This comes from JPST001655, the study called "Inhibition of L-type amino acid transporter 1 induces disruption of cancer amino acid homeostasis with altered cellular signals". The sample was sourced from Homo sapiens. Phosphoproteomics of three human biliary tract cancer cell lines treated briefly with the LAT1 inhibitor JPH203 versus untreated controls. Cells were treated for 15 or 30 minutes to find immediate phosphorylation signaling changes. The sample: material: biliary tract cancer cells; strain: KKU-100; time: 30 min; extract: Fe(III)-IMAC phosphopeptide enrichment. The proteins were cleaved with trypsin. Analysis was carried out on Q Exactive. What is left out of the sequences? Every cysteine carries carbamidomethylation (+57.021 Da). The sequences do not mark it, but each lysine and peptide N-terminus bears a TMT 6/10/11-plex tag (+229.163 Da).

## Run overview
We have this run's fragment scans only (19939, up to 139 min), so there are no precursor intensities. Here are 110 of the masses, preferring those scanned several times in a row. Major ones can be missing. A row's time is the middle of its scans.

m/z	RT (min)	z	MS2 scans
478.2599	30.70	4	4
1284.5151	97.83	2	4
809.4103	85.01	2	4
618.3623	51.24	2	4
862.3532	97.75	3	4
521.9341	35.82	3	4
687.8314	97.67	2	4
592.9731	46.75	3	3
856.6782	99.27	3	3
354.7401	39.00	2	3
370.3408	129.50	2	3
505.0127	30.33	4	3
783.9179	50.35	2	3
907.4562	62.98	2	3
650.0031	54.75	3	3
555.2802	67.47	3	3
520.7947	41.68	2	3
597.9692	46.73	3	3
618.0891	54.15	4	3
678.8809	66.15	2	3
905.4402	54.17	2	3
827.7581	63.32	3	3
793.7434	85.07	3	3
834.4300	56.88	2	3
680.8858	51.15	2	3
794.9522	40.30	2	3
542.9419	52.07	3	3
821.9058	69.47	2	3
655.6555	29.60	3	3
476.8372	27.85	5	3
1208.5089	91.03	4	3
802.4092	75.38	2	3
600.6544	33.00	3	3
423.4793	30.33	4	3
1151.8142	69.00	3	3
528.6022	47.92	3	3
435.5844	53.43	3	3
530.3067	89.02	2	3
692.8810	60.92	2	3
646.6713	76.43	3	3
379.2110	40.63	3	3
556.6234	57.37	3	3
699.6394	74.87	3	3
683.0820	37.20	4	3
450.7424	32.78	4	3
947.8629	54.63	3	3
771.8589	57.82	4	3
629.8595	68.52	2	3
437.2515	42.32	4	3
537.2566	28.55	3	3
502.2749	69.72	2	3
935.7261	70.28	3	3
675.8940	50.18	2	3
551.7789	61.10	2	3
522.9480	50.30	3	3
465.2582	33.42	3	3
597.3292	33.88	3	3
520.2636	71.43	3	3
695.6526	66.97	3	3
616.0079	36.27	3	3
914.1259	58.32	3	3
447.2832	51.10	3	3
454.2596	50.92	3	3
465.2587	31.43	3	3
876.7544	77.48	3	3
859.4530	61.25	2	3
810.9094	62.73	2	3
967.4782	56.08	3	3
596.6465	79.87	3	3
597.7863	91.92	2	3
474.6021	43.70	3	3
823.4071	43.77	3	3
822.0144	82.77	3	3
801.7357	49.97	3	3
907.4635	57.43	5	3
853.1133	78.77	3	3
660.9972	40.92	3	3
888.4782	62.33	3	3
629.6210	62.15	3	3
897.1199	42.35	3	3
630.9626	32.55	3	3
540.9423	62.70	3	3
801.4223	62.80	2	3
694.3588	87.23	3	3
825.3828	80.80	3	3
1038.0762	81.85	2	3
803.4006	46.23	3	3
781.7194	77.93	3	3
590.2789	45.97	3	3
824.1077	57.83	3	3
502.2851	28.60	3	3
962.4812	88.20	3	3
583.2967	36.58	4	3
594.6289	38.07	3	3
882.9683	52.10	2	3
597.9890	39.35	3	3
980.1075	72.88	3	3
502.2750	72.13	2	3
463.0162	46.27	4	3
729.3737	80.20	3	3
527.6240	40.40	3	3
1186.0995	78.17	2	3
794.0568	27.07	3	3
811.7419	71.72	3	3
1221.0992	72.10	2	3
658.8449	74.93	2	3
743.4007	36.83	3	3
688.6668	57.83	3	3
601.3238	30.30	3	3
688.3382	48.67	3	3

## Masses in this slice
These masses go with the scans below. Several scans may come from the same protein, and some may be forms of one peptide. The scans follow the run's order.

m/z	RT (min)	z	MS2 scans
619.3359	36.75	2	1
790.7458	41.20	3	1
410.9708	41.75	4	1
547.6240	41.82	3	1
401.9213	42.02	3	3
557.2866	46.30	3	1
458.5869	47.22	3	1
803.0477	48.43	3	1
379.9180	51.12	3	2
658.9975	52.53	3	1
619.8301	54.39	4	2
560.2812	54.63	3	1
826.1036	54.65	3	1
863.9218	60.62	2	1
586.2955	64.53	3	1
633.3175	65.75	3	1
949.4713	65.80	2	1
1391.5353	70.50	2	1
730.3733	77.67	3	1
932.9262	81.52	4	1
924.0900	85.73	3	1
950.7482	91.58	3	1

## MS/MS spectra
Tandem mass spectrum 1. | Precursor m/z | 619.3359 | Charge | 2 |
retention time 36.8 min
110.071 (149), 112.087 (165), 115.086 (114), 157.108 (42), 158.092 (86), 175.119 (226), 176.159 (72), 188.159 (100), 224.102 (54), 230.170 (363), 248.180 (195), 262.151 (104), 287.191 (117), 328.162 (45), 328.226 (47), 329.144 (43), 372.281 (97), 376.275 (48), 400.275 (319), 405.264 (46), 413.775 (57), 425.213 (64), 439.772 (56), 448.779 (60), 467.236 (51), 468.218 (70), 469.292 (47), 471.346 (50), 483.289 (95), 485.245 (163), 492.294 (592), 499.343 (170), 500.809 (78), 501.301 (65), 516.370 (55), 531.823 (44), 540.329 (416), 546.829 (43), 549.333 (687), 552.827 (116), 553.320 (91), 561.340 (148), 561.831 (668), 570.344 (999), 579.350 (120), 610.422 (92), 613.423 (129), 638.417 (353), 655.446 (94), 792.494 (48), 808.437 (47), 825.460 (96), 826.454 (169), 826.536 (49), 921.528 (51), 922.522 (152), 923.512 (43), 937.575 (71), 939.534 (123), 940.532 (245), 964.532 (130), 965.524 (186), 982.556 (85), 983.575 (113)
Possible peptides:
1) GLVRPGS[+79.9663]SR, probability 80%
2) GLVRPGSS[+79.9663]R, probability 20%
The fragments leave the site open.
Source protein: YLP motif-containing protein 1 (YLPM1, P49750)
Assignments, assuming the first: y1 (175.119), y2 (262.151), b1 (287.191), b2 (400.275), b3 (499.343), b4 (655.446), b4^2 (328.226), b6^2 (405.264), y1-H2O (157.108), y1-NH3 (158.092), y5-H3PO4 (485.245), y8-H2O^2 (467.236), b4-NH3 (638.417), b6-NH3 (792.494), b7-H3PO4^2 (439.772), b8-H3PO4^2 (483.289), a2 (372.281), a3 (471.346), prec-H3PO4^2 (570.344), imm(R-NH3) (112.087), cleaved tag (230.170)

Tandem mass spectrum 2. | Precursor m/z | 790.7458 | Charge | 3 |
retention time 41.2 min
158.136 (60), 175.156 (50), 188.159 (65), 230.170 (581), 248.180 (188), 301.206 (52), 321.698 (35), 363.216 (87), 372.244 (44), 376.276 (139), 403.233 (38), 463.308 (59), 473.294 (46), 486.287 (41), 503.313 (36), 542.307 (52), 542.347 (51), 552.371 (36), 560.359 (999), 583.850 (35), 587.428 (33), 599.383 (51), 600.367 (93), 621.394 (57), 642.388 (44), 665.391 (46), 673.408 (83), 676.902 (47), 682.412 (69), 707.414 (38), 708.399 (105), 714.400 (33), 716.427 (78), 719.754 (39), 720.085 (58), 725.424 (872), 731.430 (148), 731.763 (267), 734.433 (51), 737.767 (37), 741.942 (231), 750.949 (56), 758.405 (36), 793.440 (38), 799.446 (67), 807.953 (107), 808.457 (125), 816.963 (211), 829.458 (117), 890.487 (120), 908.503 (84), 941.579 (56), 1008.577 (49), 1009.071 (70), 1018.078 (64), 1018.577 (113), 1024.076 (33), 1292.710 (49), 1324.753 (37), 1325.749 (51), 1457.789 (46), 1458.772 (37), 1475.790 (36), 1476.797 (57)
Possible peptides:
1) AANRT[+79.9663]PPKS[+79.9663]PGDPSK, probability 99%
Source protein: Tubulin polymerization-promoting protein (TPPP, O94811)
Assignments: y1 (376.276), y2 (463.308), y3 (560.359), y6 (829.458), b1 (301.206), b2 (372.244), b3 (486.287), b4 (642.388), b4^2 (321.698), y3-H2O (542.347), y5-H2O (714.400), y9-H3PO4^2 (676.902), b5-H3PO4 (725.424), b5-H3PO4^2 (363.216), int PPK (552.371), cleaved tag (230.170)

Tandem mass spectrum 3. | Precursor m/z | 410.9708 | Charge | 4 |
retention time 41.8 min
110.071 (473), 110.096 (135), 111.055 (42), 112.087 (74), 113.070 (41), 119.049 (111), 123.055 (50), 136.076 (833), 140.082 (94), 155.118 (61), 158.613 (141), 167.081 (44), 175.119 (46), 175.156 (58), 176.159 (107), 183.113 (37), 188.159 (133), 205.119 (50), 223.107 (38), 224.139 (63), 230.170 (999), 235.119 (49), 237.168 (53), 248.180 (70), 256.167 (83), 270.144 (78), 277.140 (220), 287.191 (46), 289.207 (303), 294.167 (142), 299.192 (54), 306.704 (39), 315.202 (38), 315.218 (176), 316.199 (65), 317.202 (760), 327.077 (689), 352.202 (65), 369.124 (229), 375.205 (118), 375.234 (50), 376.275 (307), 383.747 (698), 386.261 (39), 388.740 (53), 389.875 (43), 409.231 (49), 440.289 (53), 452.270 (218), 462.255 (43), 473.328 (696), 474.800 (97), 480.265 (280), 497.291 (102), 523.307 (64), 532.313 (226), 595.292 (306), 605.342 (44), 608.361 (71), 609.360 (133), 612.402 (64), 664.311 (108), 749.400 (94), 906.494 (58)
Possible peptides:
1) SYDS[+79.9663]LHRPK, probability 99%
Source protein: Protein enabled homolog (ENAH, Q8N8S7)
Assignments: y1 (376.275), y2 (473.328), y2^2 (237.168), y3^2 (315.218), y4^2 (383.747), y4^3 (256.167), y5^2 (440.289), b1 (317.202), b2 (480.265), b3 (595.292), y3-NH3 (612.402), y3-NH3^2 (306.704), y4-NH3^2 (375.234), y6-H3PO4^2 (474.800), y7-H3PO4^2 (532.313), b2-H2O (462.255), b4-H3PO4 (664.311), a1 (289.207), a2 (452.270), int HR (294.167), imm(H) (110.071), imm(R-NH3) (112.087), imm(Y) (136.076), cleaved tag (230.170)

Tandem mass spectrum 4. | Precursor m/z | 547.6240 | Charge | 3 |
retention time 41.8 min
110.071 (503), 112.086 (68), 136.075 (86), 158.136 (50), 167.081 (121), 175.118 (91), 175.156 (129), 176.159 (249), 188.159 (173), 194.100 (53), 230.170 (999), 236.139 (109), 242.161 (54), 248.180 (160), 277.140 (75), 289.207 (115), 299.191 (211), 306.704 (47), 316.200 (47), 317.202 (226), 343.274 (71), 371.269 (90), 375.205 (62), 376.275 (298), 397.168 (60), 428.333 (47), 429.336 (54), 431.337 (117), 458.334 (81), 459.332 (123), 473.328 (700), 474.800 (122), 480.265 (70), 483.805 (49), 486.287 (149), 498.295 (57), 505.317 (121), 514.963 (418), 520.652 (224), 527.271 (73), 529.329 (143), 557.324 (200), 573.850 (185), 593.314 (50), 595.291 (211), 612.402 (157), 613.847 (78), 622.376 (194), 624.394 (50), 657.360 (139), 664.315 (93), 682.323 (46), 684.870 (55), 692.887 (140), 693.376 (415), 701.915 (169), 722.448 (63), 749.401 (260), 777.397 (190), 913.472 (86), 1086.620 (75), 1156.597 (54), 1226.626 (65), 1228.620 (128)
Same neutral mass as scan 3, at another charge and at about the same time. Recurring here: that scan's b1, b2, b3, y1 and y2.
Possible peptides:
1) SYDS[+79.9663]LHRPK, probability 99%
Source protein: Protein enabled homolog (ENAH, Q8N8S7)
Assignments: y1 (376.275), y2 (473.328), b1 (317.202), b2 (480.265), b3 (595.291), y3-NH3 (612.402), y3-NH3^2 (306.704), y6-H3PO4^2 (474.800), y8-H3PO4^2 (613.847), b4-H3PO4 (664.315), b5-H3PO4 (777.397), a1 (289.207), prec-H3PO4^3 (514.963), imm(H) (110.071), imm(R-NH3) (112.086), imm(Y) (136.075), cleaved tag (230.170)

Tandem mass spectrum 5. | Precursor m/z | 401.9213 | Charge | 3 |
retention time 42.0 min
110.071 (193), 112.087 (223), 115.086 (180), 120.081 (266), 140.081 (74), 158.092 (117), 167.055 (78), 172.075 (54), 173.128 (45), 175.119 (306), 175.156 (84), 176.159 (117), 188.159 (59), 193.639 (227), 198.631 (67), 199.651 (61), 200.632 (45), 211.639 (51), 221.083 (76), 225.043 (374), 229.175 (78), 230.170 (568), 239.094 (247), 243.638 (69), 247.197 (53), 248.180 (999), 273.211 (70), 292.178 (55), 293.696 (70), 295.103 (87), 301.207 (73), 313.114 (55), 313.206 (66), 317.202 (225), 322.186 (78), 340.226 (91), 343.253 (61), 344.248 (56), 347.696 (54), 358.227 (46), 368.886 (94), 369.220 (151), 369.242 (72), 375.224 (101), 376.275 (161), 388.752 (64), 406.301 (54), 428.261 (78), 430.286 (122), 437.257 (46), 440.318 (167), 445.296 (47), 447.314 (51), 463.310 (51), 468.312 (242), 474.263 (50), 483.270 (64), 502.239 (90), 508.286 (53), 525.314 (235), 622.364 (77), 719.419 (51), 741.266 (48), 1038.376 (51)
Possible peptides:
1) RVPPPALS[-18.0106]R, probability 85%
Source protein: Eukaryotic translation initiation factor 3 subunit A (EIF3A, Q14152)
Assignments: y1 (175.119), y4 (428.261), y5 (525.314), y6 (622.364), y7 (719.419), b1^2 (193.639), b4^2 (340.226), b5^2 (388.752), y1-NH3 (158.092), y5-NH3 (508.286), b2-NH3 (468.312), imm(R-NH3) (112.087), cleaved tag (230.170)

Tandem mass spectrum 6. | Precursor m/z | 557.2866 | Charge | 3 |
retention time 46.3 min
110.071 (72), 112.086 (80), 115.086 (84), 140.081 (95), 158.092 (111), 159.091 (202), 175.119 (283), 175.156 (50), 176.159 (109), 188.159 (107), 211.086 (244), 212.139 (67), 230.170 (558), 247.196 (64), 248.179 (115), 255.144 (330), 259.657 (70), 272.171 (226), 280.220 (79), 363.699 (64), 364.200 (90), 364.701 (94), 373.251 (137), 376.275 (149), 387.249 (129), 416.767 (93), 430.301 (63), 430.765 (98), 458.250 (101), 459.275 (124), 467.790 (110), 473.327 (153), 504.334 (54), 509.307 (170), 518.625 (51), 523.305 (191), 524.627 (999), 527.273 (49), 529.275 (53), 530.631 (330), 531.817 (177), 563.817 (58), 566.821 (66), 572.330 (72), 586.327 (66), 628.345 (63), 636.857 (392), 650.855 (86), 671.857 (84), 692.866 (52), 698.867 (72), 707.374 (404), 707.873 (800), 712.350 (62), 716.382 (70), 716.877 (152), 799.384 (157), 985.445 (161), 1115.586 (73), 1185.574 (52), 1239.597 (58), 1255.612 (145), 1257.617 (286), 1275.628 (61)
Possible peptides:
1) KGESGQS[+79.9663]WPR, probability 99%
Source protein: Prostaglandin E synthase 3 (PTGES3, Q15185)
Assignments: y1 (175.119), y2 (272.171), y3 (458.250), b3^2 (387.249), b4^2 (430.765), b5^2 (459.275), b6^2 (523.305), y1-NH3 (158.092), y2-NH3 (255.144), y4-H3PO4 (527.273), y6-H3PO4 (712.350), y7-H3PO4 (799.384), y9-H3PO4 (985.445), b8-H3PO4^2 (650.855), prec-H3PO4^3 (524.627), imm(R-NH3) (112.086), imm(W) (159.091), cleaved tag (230.170)

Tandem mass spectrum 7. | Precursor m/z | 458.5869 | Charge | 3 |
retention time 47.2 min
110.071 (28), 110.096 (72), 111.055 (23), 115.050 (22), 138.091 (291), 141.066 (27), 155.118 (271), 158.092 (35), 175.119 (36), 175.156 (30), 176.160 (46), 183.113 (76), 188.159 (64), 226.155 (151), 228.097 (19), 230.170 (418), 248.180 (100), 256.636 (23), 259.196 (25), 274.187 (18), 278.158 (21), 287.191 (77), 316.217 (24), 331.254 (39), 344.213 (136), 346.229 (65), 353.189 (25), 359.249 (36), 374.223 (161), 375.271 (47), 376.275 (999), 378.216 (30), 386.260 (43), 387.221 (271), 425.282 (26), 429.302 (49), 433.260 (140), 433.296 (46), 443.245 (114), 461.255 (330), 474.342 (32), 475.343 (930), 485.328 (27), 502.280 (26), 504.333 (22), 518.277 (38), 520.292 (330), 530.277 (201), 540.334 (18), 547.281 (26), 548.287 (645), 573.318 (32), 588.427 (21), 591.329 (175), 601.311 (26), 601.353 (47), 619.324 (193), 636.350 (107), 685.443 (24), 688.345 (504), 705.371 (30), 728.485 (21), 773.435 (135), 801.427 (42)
Possible peptides:
1) GSSSAS[+79.9663]IVK, probability 99%
Source protein: Desmoglein-2 (DSG2, Q14126)
Assignments: y1 (376.275), y2 (475.343), y3 (588.427), y4^2 (378.216), b1 (287.191), b2 (374.223), b3 (461.255), b4 (548.287), b5 (619.324), y1-NH3 (359.249), y5-H3PO4 (728.485), b3-H2O (443.245), b4-H2O (530.277), b5-H2O (601.311), b6-H3PO4 (688.345), b7-H3PO4 (801.427), a1 (259.196), a2 (346.229), a3 (433.260), a4 (520.292), a5 (591.329), cleaved tag (230.170)

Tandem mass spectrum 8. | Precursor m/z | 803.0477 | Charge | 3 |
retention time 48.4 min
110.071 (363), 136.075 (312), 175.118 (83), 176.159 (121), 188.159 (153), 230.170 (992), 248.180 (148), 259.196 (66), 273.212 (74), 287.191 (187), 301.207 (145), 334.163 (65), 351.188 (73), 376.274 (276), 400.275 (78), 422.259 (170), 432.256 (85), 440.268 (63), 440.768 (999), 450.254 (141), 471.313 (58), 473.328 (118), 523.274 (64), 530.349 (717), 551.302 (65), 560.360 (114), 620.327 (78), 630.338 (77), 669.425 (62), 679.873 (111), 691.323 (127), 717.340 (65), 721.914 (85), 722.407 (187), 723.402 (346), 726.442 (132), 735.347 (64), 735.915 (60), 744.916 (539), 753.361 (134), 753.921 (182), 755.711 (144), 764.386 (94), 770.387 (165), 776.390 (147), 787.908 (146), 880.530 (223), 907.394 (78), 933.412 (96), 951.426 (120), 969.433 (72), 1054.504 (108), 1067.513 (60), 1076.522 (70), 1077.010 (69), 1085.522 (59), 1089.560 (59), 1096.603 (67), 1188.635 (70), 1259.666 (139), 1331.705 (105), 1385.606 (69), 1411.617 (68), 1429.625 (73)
Possible peptides:
1) GYTS[+79.9663]DSEVYTDHGRPGK, probability 55%
2) GYTSDS[+79.9663]EVYTDHGRPGK, probability 40%
The fragments leave the site open.
Source protein: Golgi-specific brefeldin A-resistance guanine nucleotide exchange factor 1 (GBF1, Q92538)
Assignments, assuming the first: y1 (376.274), y3 (530.349), y6 (880.530), y6^2 (440.768), y8 (1096.603), y9 (1259.666), y9^2 (630.338), y10^2 (679.873), y12^2 (787.908), b1 (287.191), b2 (450.254), b3 (551.302), y4-NH3 (669.425), y5-NH3 (726.442), y6-NH3^2 (432.256), b4-H3PO4 (620.327), b5-H3PO4 (735.347), b7-H3PO4 (951.426), b11-H3PO4 (1429.625), a1 (259.196), a2 (422.259), prec-H3PO4^3 (770.387), int HGR (351.188), imm(H) (110.071), imm(Y) (136.075), cleaved tag (230.170)

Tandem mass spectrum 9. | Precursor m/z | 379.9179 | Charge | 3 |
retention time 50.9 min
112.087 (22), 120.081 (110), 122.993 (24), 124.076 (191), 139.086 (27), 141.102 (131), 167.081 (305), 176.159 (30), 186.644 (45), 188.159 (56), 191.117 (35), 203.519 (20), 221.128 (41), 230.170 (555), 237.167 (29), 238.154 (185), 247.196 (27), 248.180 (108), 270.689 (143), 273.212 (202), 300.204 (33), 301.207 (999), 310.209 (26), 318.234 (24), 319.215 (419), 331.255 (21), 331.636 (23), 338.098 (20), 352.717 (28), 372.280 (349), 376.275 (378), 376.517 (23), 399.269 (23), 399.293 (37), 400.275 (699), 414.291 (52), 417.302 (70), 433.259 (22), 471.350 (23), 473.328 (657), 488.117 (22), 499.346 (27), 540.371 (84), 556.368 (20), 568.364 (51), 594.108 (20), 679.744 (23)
Possible peptides:
1) APVAPPK, probability 35%
Source protein: Isoform 12 of Titin (TTN, Q8WZ42-12), if the peptide is right
Assignments: y1 (376.275), y2 (473.328), y2^2 (237.167), b1 (301.207), b4 (568.364), a1 (273.212), a4 (540.371), cleaved tag (230.170)

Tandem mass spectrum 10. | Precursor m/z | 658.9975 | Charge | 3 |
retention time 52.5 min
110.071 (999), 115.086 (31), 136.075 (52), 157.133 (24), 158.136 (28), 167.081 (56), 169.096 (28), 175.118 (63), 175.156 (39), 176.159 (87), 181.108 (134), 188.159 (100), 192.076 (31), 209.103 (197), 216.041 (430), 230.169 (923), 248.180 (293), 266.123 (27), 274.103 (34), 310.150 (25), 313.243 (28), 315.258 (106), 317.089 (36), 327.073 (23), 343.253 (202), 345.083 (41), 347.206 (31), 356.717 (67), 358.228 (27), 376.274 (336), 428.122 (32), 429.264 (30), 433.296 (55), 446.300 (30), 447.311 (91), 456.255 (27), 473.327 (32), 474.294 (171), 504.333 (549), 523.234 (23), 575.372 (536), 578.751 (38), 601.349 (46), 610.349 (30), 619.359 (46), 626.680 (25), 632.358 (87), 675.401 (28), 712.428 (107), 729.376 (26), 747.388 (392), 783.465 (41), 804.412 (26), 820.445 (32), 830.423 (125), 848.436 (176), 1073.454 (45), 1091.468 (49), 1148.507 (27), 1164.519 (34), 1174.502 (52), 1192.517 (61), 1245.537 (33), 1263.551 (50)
Possible peptides:
1) LMTGDTY[+79.9663]TAHAGAK, probability 99%
Source protein: Tyrosine-protein kinase ABL1 (ABL1, P00519) (or a close relative)
Assignments: y1 (376.274), y2 (447.311), y3 (504.333), y4 (575.372), y5 (712.428), y5^2 (356.717), y6 (783.465), b1 (343.253), b2 (474.294), b4 (632.358), b5 (747.388), b6 (848.436), b7 (1091.468), b8 (1192.517), b9 (1263.551), b5-H2O (729.376), b6-H2O (830.423), b7-H2O (1073.454), b8-H2O (1174.502), b9-H2O (1245.537), a1 (315.258), a2 (446.300), a6 (820.445), a8 (1164.519), int AH-CO (181.108), int AH (209.103), int HAG (266.123), int TGD (274.103), int TAH (310.150), int TY[+79.9663]-CO (317.089), int TY[+79.9663]-H2O (327.073), int TY[+79.9663] (345.083), imm(H) (110.071), imm(Y) (136.075), imm(Y(ph)) (216.041), cleaved tag (230.169)

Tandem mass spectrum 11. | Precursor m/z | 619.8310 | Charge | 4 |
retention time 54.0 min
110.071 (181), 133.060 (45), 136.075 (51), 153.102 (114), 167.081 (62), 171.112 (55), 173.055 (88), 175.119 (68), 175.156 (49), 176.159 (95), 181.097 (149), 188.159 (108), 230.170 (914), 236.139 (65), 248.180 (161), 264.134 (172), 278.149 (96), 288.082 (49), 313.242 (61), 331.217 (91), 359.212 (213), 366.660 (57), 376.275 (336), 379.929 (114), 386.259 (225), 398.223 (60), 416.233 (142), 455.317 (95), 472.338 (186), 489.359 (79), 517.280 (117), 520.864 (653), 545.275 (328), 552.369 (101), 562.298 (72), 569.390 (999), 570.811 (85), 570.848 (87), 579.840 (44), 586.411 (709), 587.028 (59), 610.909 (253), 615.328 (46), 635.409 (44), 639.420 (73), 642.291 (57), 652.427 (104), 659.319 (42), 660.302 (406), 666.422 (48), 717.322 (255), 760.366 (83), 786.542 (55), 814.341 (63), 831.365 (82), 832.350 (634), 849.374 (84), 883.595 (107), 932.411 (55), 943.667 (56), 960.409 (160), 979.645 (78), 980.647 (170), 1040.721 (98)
Possible peptides:
1) EGEDGDQPTT[+79.9663]PPKPLK, probability 95%
Source protein: DNA ligase 1 (LIG1, P18858)
Assignments: y1 (376.275), y2 (489.359), y3 (586.411), y4 (943.667), y4^2 (472.338), y5 (1040.721), y5^2 (520.864), y6^2 (569.390), y6^3 (379.929), b1 (359.212), b2 (416.233), b3 (545.275), b4 (660.302), b5 (717.322), b6 (832.350), b7 (960.409), y7-H3PO4^2 (610.909), b2-H2O (398.223), b4-H2O (642.291), b6-H2O (814.341), a1 (331.217), a3 (517.280), a7 (932.411), prec-H2O^4 (615.328), int DG (173.055), int DGD (288.082), int PK (455.317), int PPK (552.369), cleaved tag (230.170)

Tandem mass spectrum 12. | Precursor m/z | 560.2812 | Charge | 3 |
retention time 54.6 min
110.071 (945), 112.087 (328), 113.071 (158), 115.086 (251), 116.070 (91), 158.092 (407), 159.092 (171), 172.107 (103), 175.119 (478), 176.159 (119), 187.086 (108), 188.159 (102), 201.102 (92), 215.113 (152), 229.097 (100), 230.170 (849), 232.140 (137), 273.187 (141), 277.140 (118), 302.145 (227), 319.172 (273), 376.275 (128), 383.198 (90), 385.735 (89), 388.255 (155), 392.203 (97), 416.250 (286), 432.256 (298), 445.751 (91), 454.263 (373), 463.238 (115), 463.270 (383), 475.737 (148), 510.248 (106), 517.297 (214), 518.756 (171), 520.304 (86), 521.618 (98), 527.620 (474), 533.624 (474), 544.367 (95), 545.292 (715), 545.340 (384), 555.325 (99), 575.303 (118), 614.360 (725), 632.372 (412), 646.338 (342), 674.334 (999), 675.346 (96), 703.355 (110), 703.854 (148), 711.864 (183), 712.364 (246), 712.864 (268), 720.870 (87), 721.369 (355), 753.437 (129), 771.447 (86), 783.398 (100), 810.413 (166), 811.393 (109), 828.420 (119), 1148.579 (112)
Possible peptides:
1) WEEHRS[+79.9663]LLSGR, probability 99%
Source protein: Desmoglein-2 (DSG2, Q14126)
Assignments: y1 (175.119), y2 (232.140), y3 (319.172), y4 (432.256), y5 (545.340), b1 (416.250), b2 (545.292), b3 (674.334), b4 (811.393), y1-NH3 (158.092), y2-NH3 (215.113), y3-NH3 (302.145), y6-H3PO4 (614.360), y7-H3PO4^2 (385.735), y8-H3PO4^2 (454.263), b5-NH3^2 (475.737), b6-H3PO4^2 (518.756), b7-H3PO4^2 (575.303), a1 (388.255), a2 (517.297), a3 (646.338), a4 (783.398), prec-H3PO4^3 (527.620), imm(H) (110.071), imm(R-NH3) (112.087), imm(W) (159.092), cleaved tag (230.170)

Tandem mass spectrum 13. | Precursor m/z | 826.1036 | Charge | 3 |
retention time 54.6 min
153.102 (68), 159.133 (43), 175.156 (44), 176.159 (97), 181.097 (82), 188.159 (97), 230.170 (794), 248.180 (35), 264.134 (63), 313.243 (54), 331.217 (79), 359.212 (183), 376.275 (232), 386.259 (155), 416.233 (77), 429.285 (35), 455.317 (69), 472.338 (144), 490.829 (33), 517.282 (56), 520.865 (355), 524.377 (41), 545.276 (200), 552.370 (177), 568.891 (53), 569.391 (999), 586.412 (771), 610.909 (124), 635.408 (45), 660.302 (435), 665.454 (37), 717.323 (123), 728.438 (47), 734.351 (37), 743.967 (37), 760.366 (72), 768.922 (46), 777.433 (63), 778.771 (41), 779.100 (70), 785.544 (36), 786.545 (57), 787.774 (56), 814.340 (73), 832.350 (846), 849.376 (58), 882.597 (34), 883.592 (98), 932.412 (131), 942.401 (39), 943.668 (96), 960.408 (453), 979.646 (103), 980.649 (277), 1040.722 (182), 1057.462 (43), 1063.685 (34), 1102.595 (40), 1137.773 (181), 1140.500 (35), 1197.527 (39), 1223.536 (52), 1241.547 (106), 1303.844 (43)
The same neutral mass as scan 11, at another charge. The peaks in common include that scan's b7, y1, y3, y4, y4^2, y5, y5^2 and y6^2.
Possible peptides:
1) EGEDGDQPTT[+79.9663]PPKPLK, probability 98%
Source protein: DNA ligase 1 (LIG1, P18858)
Assignments: y1 (376.275), y3 (586.412), y4 (943.668), y4^2 (472.338), y5 (1040.722), y5^2 (520.865), y6 (1137.773), y6^2 (569.391), b1 (359.212), b2 (416.233), b3 (545.276), b4 (660.302), b5 (717.323), b6 (832.350), b7 (960.408), b8 (1057.462), y7-H3PO4^2 (610.909), b6-H2O (814.340), b7-H2O (942.401), b9-H2O (1140.500), b10-H3PO4 (1241.547), a1 (331.217), a3 (517.282), a7 (932.412), int PK (455.317), int PPK (552.370), int PKPL (665.454), cleaved tag (230.170)

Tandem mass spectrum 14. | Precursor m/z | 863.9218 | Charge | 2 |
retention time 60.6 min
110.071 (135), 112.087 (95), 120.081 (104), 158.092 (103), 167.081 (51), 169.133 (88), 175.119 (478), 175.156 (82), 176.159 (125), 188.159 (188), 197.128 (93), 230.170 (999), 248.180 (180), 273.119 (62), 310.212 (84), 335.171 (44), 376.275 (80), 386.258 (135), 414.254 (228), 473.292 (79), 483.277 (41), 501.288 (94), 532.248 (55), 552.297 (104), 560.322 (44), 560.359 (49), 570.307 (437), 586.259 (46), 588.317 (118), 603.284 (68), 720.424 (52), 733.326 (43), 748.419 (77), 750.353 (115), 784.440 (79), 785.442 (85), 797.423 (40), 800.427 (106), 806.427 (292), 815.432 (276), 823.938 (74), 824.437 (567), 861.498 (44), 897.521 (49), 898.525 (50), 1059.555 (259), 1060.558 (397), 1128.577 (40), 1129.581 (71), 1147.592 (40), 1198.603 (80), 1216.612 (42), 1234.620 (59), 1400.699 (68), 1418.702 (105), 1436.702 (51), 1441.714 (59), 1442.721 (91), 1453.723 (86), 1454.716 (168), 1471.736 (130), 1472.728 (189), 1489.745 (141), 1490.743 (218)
Possible peptides:
1) PSSS[+79.9663]PVIFAGGQDR, probability 98%
Source protein: Poly(rC)-binding protein 2 (PCBP2, Q15366)
Assignments: y1 (175.119), y5 (532.248), y6 (603.284), y7 (750.353), y10 (1059.555), b2 (414.254), b3 (501.288), y1-NH3 (158.092), y2-NH3 (273.119), y6-NH3 (586.259), y7-NH3 (733.326), y11-H3PO4 (1128.577), b3-H2O (483.277), b4-H3PO4 (570.307), a2 (386.258), a3 (473.292), int PVI (310.212), imm(R-NH3) (112.087), imm(F) (120.081), cleaved tag (230.170)

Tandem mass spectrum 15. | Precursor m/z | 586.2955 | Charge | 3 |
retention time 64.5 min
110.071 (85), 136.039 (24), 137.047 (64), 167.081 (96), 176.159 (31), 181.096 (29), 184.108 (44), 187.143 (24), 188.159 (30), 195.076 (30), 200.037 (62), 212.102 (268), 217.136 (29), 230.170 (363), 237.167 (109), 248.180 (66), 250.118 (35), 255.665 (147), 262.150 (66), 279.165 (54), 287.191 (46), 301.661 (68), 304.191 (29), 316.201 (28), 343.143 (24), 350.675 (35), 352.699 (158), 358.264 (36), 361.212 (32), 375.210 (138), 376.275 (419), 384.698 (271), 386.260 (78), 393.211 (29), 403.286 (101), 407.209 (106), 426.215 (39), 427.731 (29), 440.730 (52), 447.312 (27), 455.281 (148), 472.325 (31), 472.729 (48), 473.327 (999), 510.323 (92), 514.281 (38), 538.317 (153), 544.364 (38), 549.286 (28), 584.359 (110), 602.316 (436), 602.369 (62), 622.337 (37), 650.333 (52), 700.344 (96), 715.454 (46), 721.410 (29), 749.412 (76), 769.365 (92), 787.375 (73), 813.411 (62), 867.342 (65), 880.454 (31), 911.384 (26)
Possible peptides:
1) GVS[+79.9663]M[+15.9949]PNMLEPK, probability 99%
Source protein: Actin-binding LIM protein 1 (ABLIM1, O14639)
Assignments: y1 (376.275), y2 (473.327), y2^2 (237.167), y3 (602.369), y4 (715.454), b1 (287.191), b2 (386.260), b6 (911.384), y3-H2O (584.359), b3-H3PO4 (455.281), b4-H3PO4 (602.316), b6-H3PO4 (813.411), a2 (358.264), int PN-CO (184.108), int PN (212.102), int PNM (343.143), cleaved tag (230.170)

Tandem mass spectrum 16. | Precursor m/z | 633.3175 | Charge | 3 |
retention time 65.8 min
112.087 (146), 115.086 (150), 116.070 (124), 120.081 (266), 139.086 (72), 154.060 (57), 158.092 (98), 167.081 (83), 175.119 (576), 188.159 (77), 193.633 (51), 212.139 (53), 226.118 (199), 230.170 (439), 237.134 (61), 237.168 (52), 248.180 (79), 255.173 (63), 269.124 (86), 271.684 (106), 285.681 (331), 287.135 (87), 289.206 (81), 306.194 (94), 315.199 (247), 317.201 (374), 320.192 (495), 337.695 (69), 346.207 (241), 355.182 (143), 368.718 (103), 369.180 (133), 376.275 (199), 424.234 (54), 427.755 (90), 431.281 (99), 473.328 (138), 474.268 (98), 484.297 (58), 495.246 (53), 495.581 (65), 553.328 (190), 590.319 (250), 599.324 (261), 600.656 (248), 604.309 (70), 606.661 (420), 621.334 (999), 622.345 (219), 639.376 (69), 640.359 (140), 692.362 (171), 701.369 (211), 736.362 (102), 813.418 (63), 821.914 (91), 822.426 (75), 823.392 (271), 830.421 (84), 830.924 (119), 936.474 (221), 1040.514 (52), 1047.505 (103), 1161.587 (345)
Possible peptides:
1) SPRS[+79.9663]PQLSDFGLER, probability 99%
Source protein: Spindle and kinetochore-associated protein 3 (SKA3, Q8IX90)
Assignments: y1 (175.119), y4 (474.268), y5 (621.334), y6 (736.362), y7 (823.392), y8 (936.474), y10 (1161.587), b1 (317.201), b3^2 (285.681), b4^2 (369.180), y1-NH3 (158.092), y2-NH3 (287.135), y5-NH3 (604.309), y9-NH3 (1047.505), b3-NH3 (553.328), b4-H3PO4 (639.376), b4-H3PO4^2 (320.192), b5-H3PO4^2 (368.718), b9-H3PO4^2 (590.319), b11-H3PO4^2 (692.362), b13-H3PO4^2 (813.418), a1 (289.206), prec-H3PO4^3 (600.656), int PQ (226.118), imm(R-NH3) (112.087), imm(F) (120.081), cleaved tag (230.170)

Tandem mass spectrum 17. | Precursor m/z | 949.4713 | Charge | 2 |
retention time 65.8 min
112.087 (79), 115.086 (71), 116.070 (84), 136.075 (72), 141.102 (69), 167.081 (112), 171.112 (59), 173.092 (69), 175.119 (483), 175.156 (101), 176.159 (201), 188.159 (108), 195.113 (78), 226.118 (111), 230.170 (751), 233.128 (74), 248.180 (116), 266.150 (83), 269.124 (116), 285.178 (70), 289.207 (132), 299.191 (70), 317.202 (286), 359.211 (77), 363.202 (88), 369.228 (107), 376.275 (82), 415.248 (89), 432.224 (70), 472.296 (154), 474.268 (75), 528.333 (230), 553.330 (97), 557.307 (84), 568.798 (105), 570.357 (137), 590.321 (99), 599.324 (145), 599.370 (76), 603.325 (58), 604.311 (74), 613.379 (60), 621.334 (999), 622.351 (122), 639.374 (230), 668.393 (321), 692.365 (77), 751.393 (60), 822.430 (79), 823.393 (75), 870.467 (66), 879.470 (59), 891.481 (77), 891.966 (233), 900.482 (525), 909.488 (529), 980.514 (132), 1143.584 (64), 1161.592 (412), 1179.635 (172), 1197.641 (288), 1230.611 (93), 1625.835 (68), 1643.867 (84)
Same neutral mass as scan 16, at another charge and at about the same time. The peaks in common include scan 16's b1, y1, y4, y5, y7 and y10.
Possible peptides:
1) SPRS[+79.9663]PQLSDFGLER, probability 99%
Source protein: Spindle and kinetochore-associated protein 3 (SKA3, Q8IX90)
Assignments: y1 (175.119), y4 (474.268), y5 (621.334), y7 (823.393), y10 (1161.592), b1 (317.202), b3 (570.357), y5-H2O (603.325), y5-NH3 (604.311), y10-H2O (1143.584), y11-H3PO4 (1230.611), b3-NH3 (553.330), b4-H3PO4 (639.374), b9-H3PO4 (1179.635), b9-H3PO4^2 (590.321), b11-H3PO4^2 (692.365), b13-H3PO4 (1625.835), a1 (289.207), prec-H3PO4^2 (900.482), int GL (171.112), int PQ (226.118), imm(R-NH3) (112.087), cleaved tag (230.170)

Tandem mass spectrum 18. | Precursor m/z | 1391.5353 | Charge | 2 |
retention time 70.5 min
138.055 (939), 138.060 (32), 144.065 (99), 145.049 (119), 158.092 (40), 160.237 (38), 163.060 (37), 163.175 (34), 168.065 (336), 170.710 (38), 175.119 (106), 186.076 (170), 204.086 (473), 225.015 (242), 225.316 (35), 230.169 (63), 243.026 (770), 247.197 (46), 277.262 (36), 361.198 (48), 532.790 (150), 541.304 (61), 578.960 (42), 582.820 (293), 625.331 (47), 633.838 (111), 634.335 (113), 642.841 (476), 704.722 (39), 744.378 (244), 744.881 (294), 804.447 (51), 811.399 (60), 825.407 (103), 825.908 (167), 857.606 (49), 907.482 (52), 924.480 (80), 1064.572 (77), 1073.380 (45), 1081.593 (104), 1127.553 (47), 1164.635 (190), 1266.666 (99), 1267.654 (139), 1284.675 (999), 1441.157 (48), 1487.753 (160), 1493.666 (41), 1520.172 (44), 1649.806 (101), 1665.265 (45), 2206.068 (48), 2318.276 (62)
Possible peptides: unknown

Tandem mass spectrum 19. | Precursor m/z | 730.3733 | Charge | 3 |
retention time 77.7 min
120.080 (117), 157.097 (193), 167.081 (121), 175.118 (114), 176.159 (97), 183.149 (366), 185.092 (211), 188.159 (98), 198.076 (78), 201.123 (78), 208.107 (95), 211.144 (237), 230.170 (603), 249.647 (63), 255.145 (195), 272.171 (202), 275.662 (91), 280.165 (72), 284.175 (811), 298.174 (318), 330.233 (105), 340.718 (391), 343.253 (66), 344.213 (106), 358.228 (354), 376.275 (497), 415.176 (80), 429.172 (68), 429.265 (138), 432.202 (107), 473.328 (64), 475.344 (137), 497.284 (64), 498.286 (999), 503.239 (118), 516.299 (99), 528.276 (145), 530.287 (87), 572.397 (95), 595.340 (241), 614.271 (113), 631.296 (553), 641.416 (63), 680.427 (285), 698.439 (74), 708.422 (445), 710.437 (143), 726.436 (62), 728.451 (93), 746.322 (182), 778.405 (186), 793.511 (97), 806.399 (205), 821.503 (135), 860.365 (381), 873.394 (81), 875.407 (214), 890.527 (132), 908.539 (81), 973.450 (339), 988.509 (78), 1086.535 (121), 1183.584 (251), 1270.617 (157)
Possible peptides:
1) QAS[+79.9663]PLISPLLNDQACPR, probability 99%
Source protein: FERM, ARHGEF and pleckstrin domain-containing protein 1 (FARP1, Q9Y4F1)
Assignments: y1 (175.118), y2 (272.171), y3 (432.202), y4 (503.239), y5 (631.296), y6 (746.322), y7 (860.365), y8 (973.450), y9 (1086.535), y10 (1183.584), y11 (1270.617), b1 (358.228), b2 (429.265), b5 (806.399), y2-NH3 (255.145), y3-NH3 (415.176), y5-NH3 (614.271), b3-H3PO4 (498.286), b4-H3PO4 (595.340), b5-H3PO4 (708.422), b6-H3PO4 (821.503), b7-H3PO4 (908.539), b7-H2O (988.509), a1 (330.233), a5 (778.405), int SP-CO (157.097), int SP-H2O (167.081), int PL-CO (183.149), int SP (185.092), int IS (201.123), int PL (211.144), int ISP-H2O (280.165), int ISP (298.174), int NDQA (429.172), cleaved tag (230.170)

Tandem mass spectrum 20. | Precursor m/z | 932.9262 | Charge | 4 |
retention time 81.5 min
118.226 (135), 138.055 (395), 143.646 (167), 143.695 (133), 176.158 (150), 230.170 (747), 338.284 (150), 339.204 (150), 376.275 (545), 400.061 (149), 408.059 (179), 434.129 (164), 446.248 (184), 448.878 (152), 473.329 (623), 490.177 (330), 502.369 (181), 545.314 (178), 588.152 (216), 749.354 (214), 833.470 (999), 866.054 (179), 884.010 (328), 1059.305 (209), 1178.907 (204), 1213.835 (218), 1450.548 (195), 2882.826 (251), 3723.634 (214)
Possible peptides: no peptide assigned

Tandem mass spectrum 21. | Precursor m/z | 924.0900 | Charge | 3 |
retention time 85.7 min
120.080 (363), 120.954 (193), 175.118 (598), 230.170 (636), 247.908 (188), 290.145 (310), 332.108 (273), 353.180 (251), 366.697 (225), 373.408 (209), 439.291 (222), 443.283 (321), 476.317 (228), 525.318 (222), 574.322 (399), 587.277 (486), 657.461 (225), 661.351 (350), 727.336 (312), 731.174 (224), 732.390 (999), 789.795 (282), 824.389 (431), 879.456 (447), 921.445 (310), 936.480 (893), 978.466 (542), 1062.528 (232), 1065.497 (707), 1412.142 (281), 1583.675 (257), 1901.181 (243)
Possible peptides:
1) NVMSAFGLTDDQVSGPPS[+79.9663]APAEDR, probability 99%
Source protein: Protein TFG (TFG, Q92734)
Assignments: y1 (175.118), y2 (290.145), y5 (587.277), b2 (443.283), b3 (574.322), b4 (661.351), b5 (732.390), b6 (879.456), b7 (936.480), y7-H3PO4 (727.336), y8-H3PO4 (824.389), y9-H3PO4 (921.445), y10-H3PO4 (978.466), y11-H3PO4 (1065.497), int TDD (332.108), imm(F) (120.080), cleaved tag (230.170)

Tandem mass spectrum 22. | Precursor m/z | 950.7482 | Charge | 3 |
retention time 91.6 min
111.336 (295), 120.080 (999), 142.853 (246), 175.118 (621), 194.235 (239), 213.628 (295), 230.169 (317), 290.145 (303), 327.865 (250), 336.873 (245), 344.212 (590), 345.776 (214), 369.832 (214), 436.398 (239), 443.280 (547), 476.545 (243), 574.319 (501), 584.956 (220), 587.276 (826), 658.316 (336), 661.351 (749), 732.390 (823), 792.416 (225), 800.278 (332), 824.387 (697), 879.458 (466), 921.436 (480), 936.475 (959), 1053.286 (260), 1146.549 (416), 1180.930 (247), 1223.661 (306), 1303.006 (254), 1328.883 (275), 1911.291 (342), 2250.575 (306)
Against scan 21, the neutral mass is about 79.97 Da heavier. Shared peaks include scan 21's b3, b4, b5, b6, b7, y1, y2 and y5.
Possible peptides:
1) NVMSAFGLTDDQVS[+79.9663]GPPS[+79.9663]APAEDR, probability 75%
2) NVMSAFGLT[+79.9663]DDQVSGPPS[+79.9663]APAEDR, probability 20%
The fragments leave the site open.
Source protein: Protein TFG (TFG, Q92734)
Assignments, assuming the first: y1 (175.118), y2 (290.145), y5 (587.276), y6 (658.316), b1 (344.212), b2 (443.280), b3 (574.319), b4 (661.351), b5 (732.390), b6 (879.458), b7 (936.475), y8-H3PO4 (824.387), y9-H3PO4 (921.436), imm(F) (120.080), cleaved tag (230.169)

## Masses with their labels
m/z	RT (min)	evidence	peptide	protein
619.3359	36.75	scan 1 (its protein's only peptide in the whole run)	GLVRPGS[+79.9663]SR (site uncertain)	YLPM1 (rests on one peptide)
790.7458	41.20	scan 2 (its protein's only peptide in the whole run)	AANRT[+79.9663]PPKS[+79.9663]PGDPSK	TPPP (rests on one peptide)
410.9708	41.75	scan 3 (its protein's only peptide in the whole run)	SYDS[+79.9663]LHRPK	ENAH (rests on one peptide)
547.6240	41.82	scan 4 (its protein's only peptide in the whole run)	SYDS[+79.9663]LHRPK	ENAH (rests on one peptide)
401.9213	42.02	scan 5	RVPPPALS[-18.0106]R	EIF3A
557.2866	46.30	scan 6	KGESGQS[+79.9663]WPR	PTGES3
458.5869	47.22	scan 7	GSSSAS[+79.9663]IVK	DSG2
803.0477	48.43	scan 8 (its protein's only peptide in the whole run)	GYTS[+79.9663]DSEVYTDHGRPGK (site uncertain)	GBF1 (rests on one peptide)
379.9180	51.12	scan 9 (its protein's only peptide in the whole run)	APVAPPK (only a guess)	TTN, if the peptide is right (rests on one peptide)
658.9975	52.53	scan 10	LMTGDTY[+79.9663]TAHAGAK	ABL1 (or a close relative)
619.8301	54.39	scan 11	EGEDGDQPTT[+79.9663]PPKPLK	LIG1
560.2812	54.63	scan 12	WEEHRS[+79.9663]LLSGR	DSG2
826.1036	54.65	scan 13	EGEDGDQPTT[+79.9663]PPKPLK	LIG1
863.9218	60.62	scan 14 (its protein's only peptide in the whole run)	PSSS[+79.9663]PVIFAGGQDR	PCBP2 (rests on one peptide)
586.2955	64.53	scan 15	GVS[+79.9663]M[+15.9949]PNMLEPK	ABLIM1
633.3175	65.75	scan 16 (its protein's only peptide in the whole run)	SPRS[+79.9663]PQLSDFGLER	SKA3 (rests on one peptide)
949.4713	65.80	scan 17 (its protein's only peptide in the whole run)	SPRS[+79.9663]PQLSDFGLER	SKA3 (rests on one peptide)
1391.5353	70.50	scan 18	unassigned	-
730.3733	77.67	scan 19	QAS[+79.9663]PLISPLLNDQACPR	FARP1
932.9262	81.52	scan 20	unassigned	-
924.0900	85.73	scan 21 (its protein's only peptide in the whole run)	NVMSAFGLTDDQVSGPPS[+79.9663]APAEDR	TFG (rests on one peptide)
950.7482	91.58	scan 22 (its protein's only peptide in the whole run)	NVMSAFGLTDDQVS[+79.9663]GPPS[+79.9663]APAEDR (site uncertain)	TFG (rests on one peptide)

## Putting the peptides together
- Scans 7 and 12: 2 peptides of Desmoglein-2 (DSG2, Q14126). These scans cover residues 698-706 and 718-728 of its 1118 residues.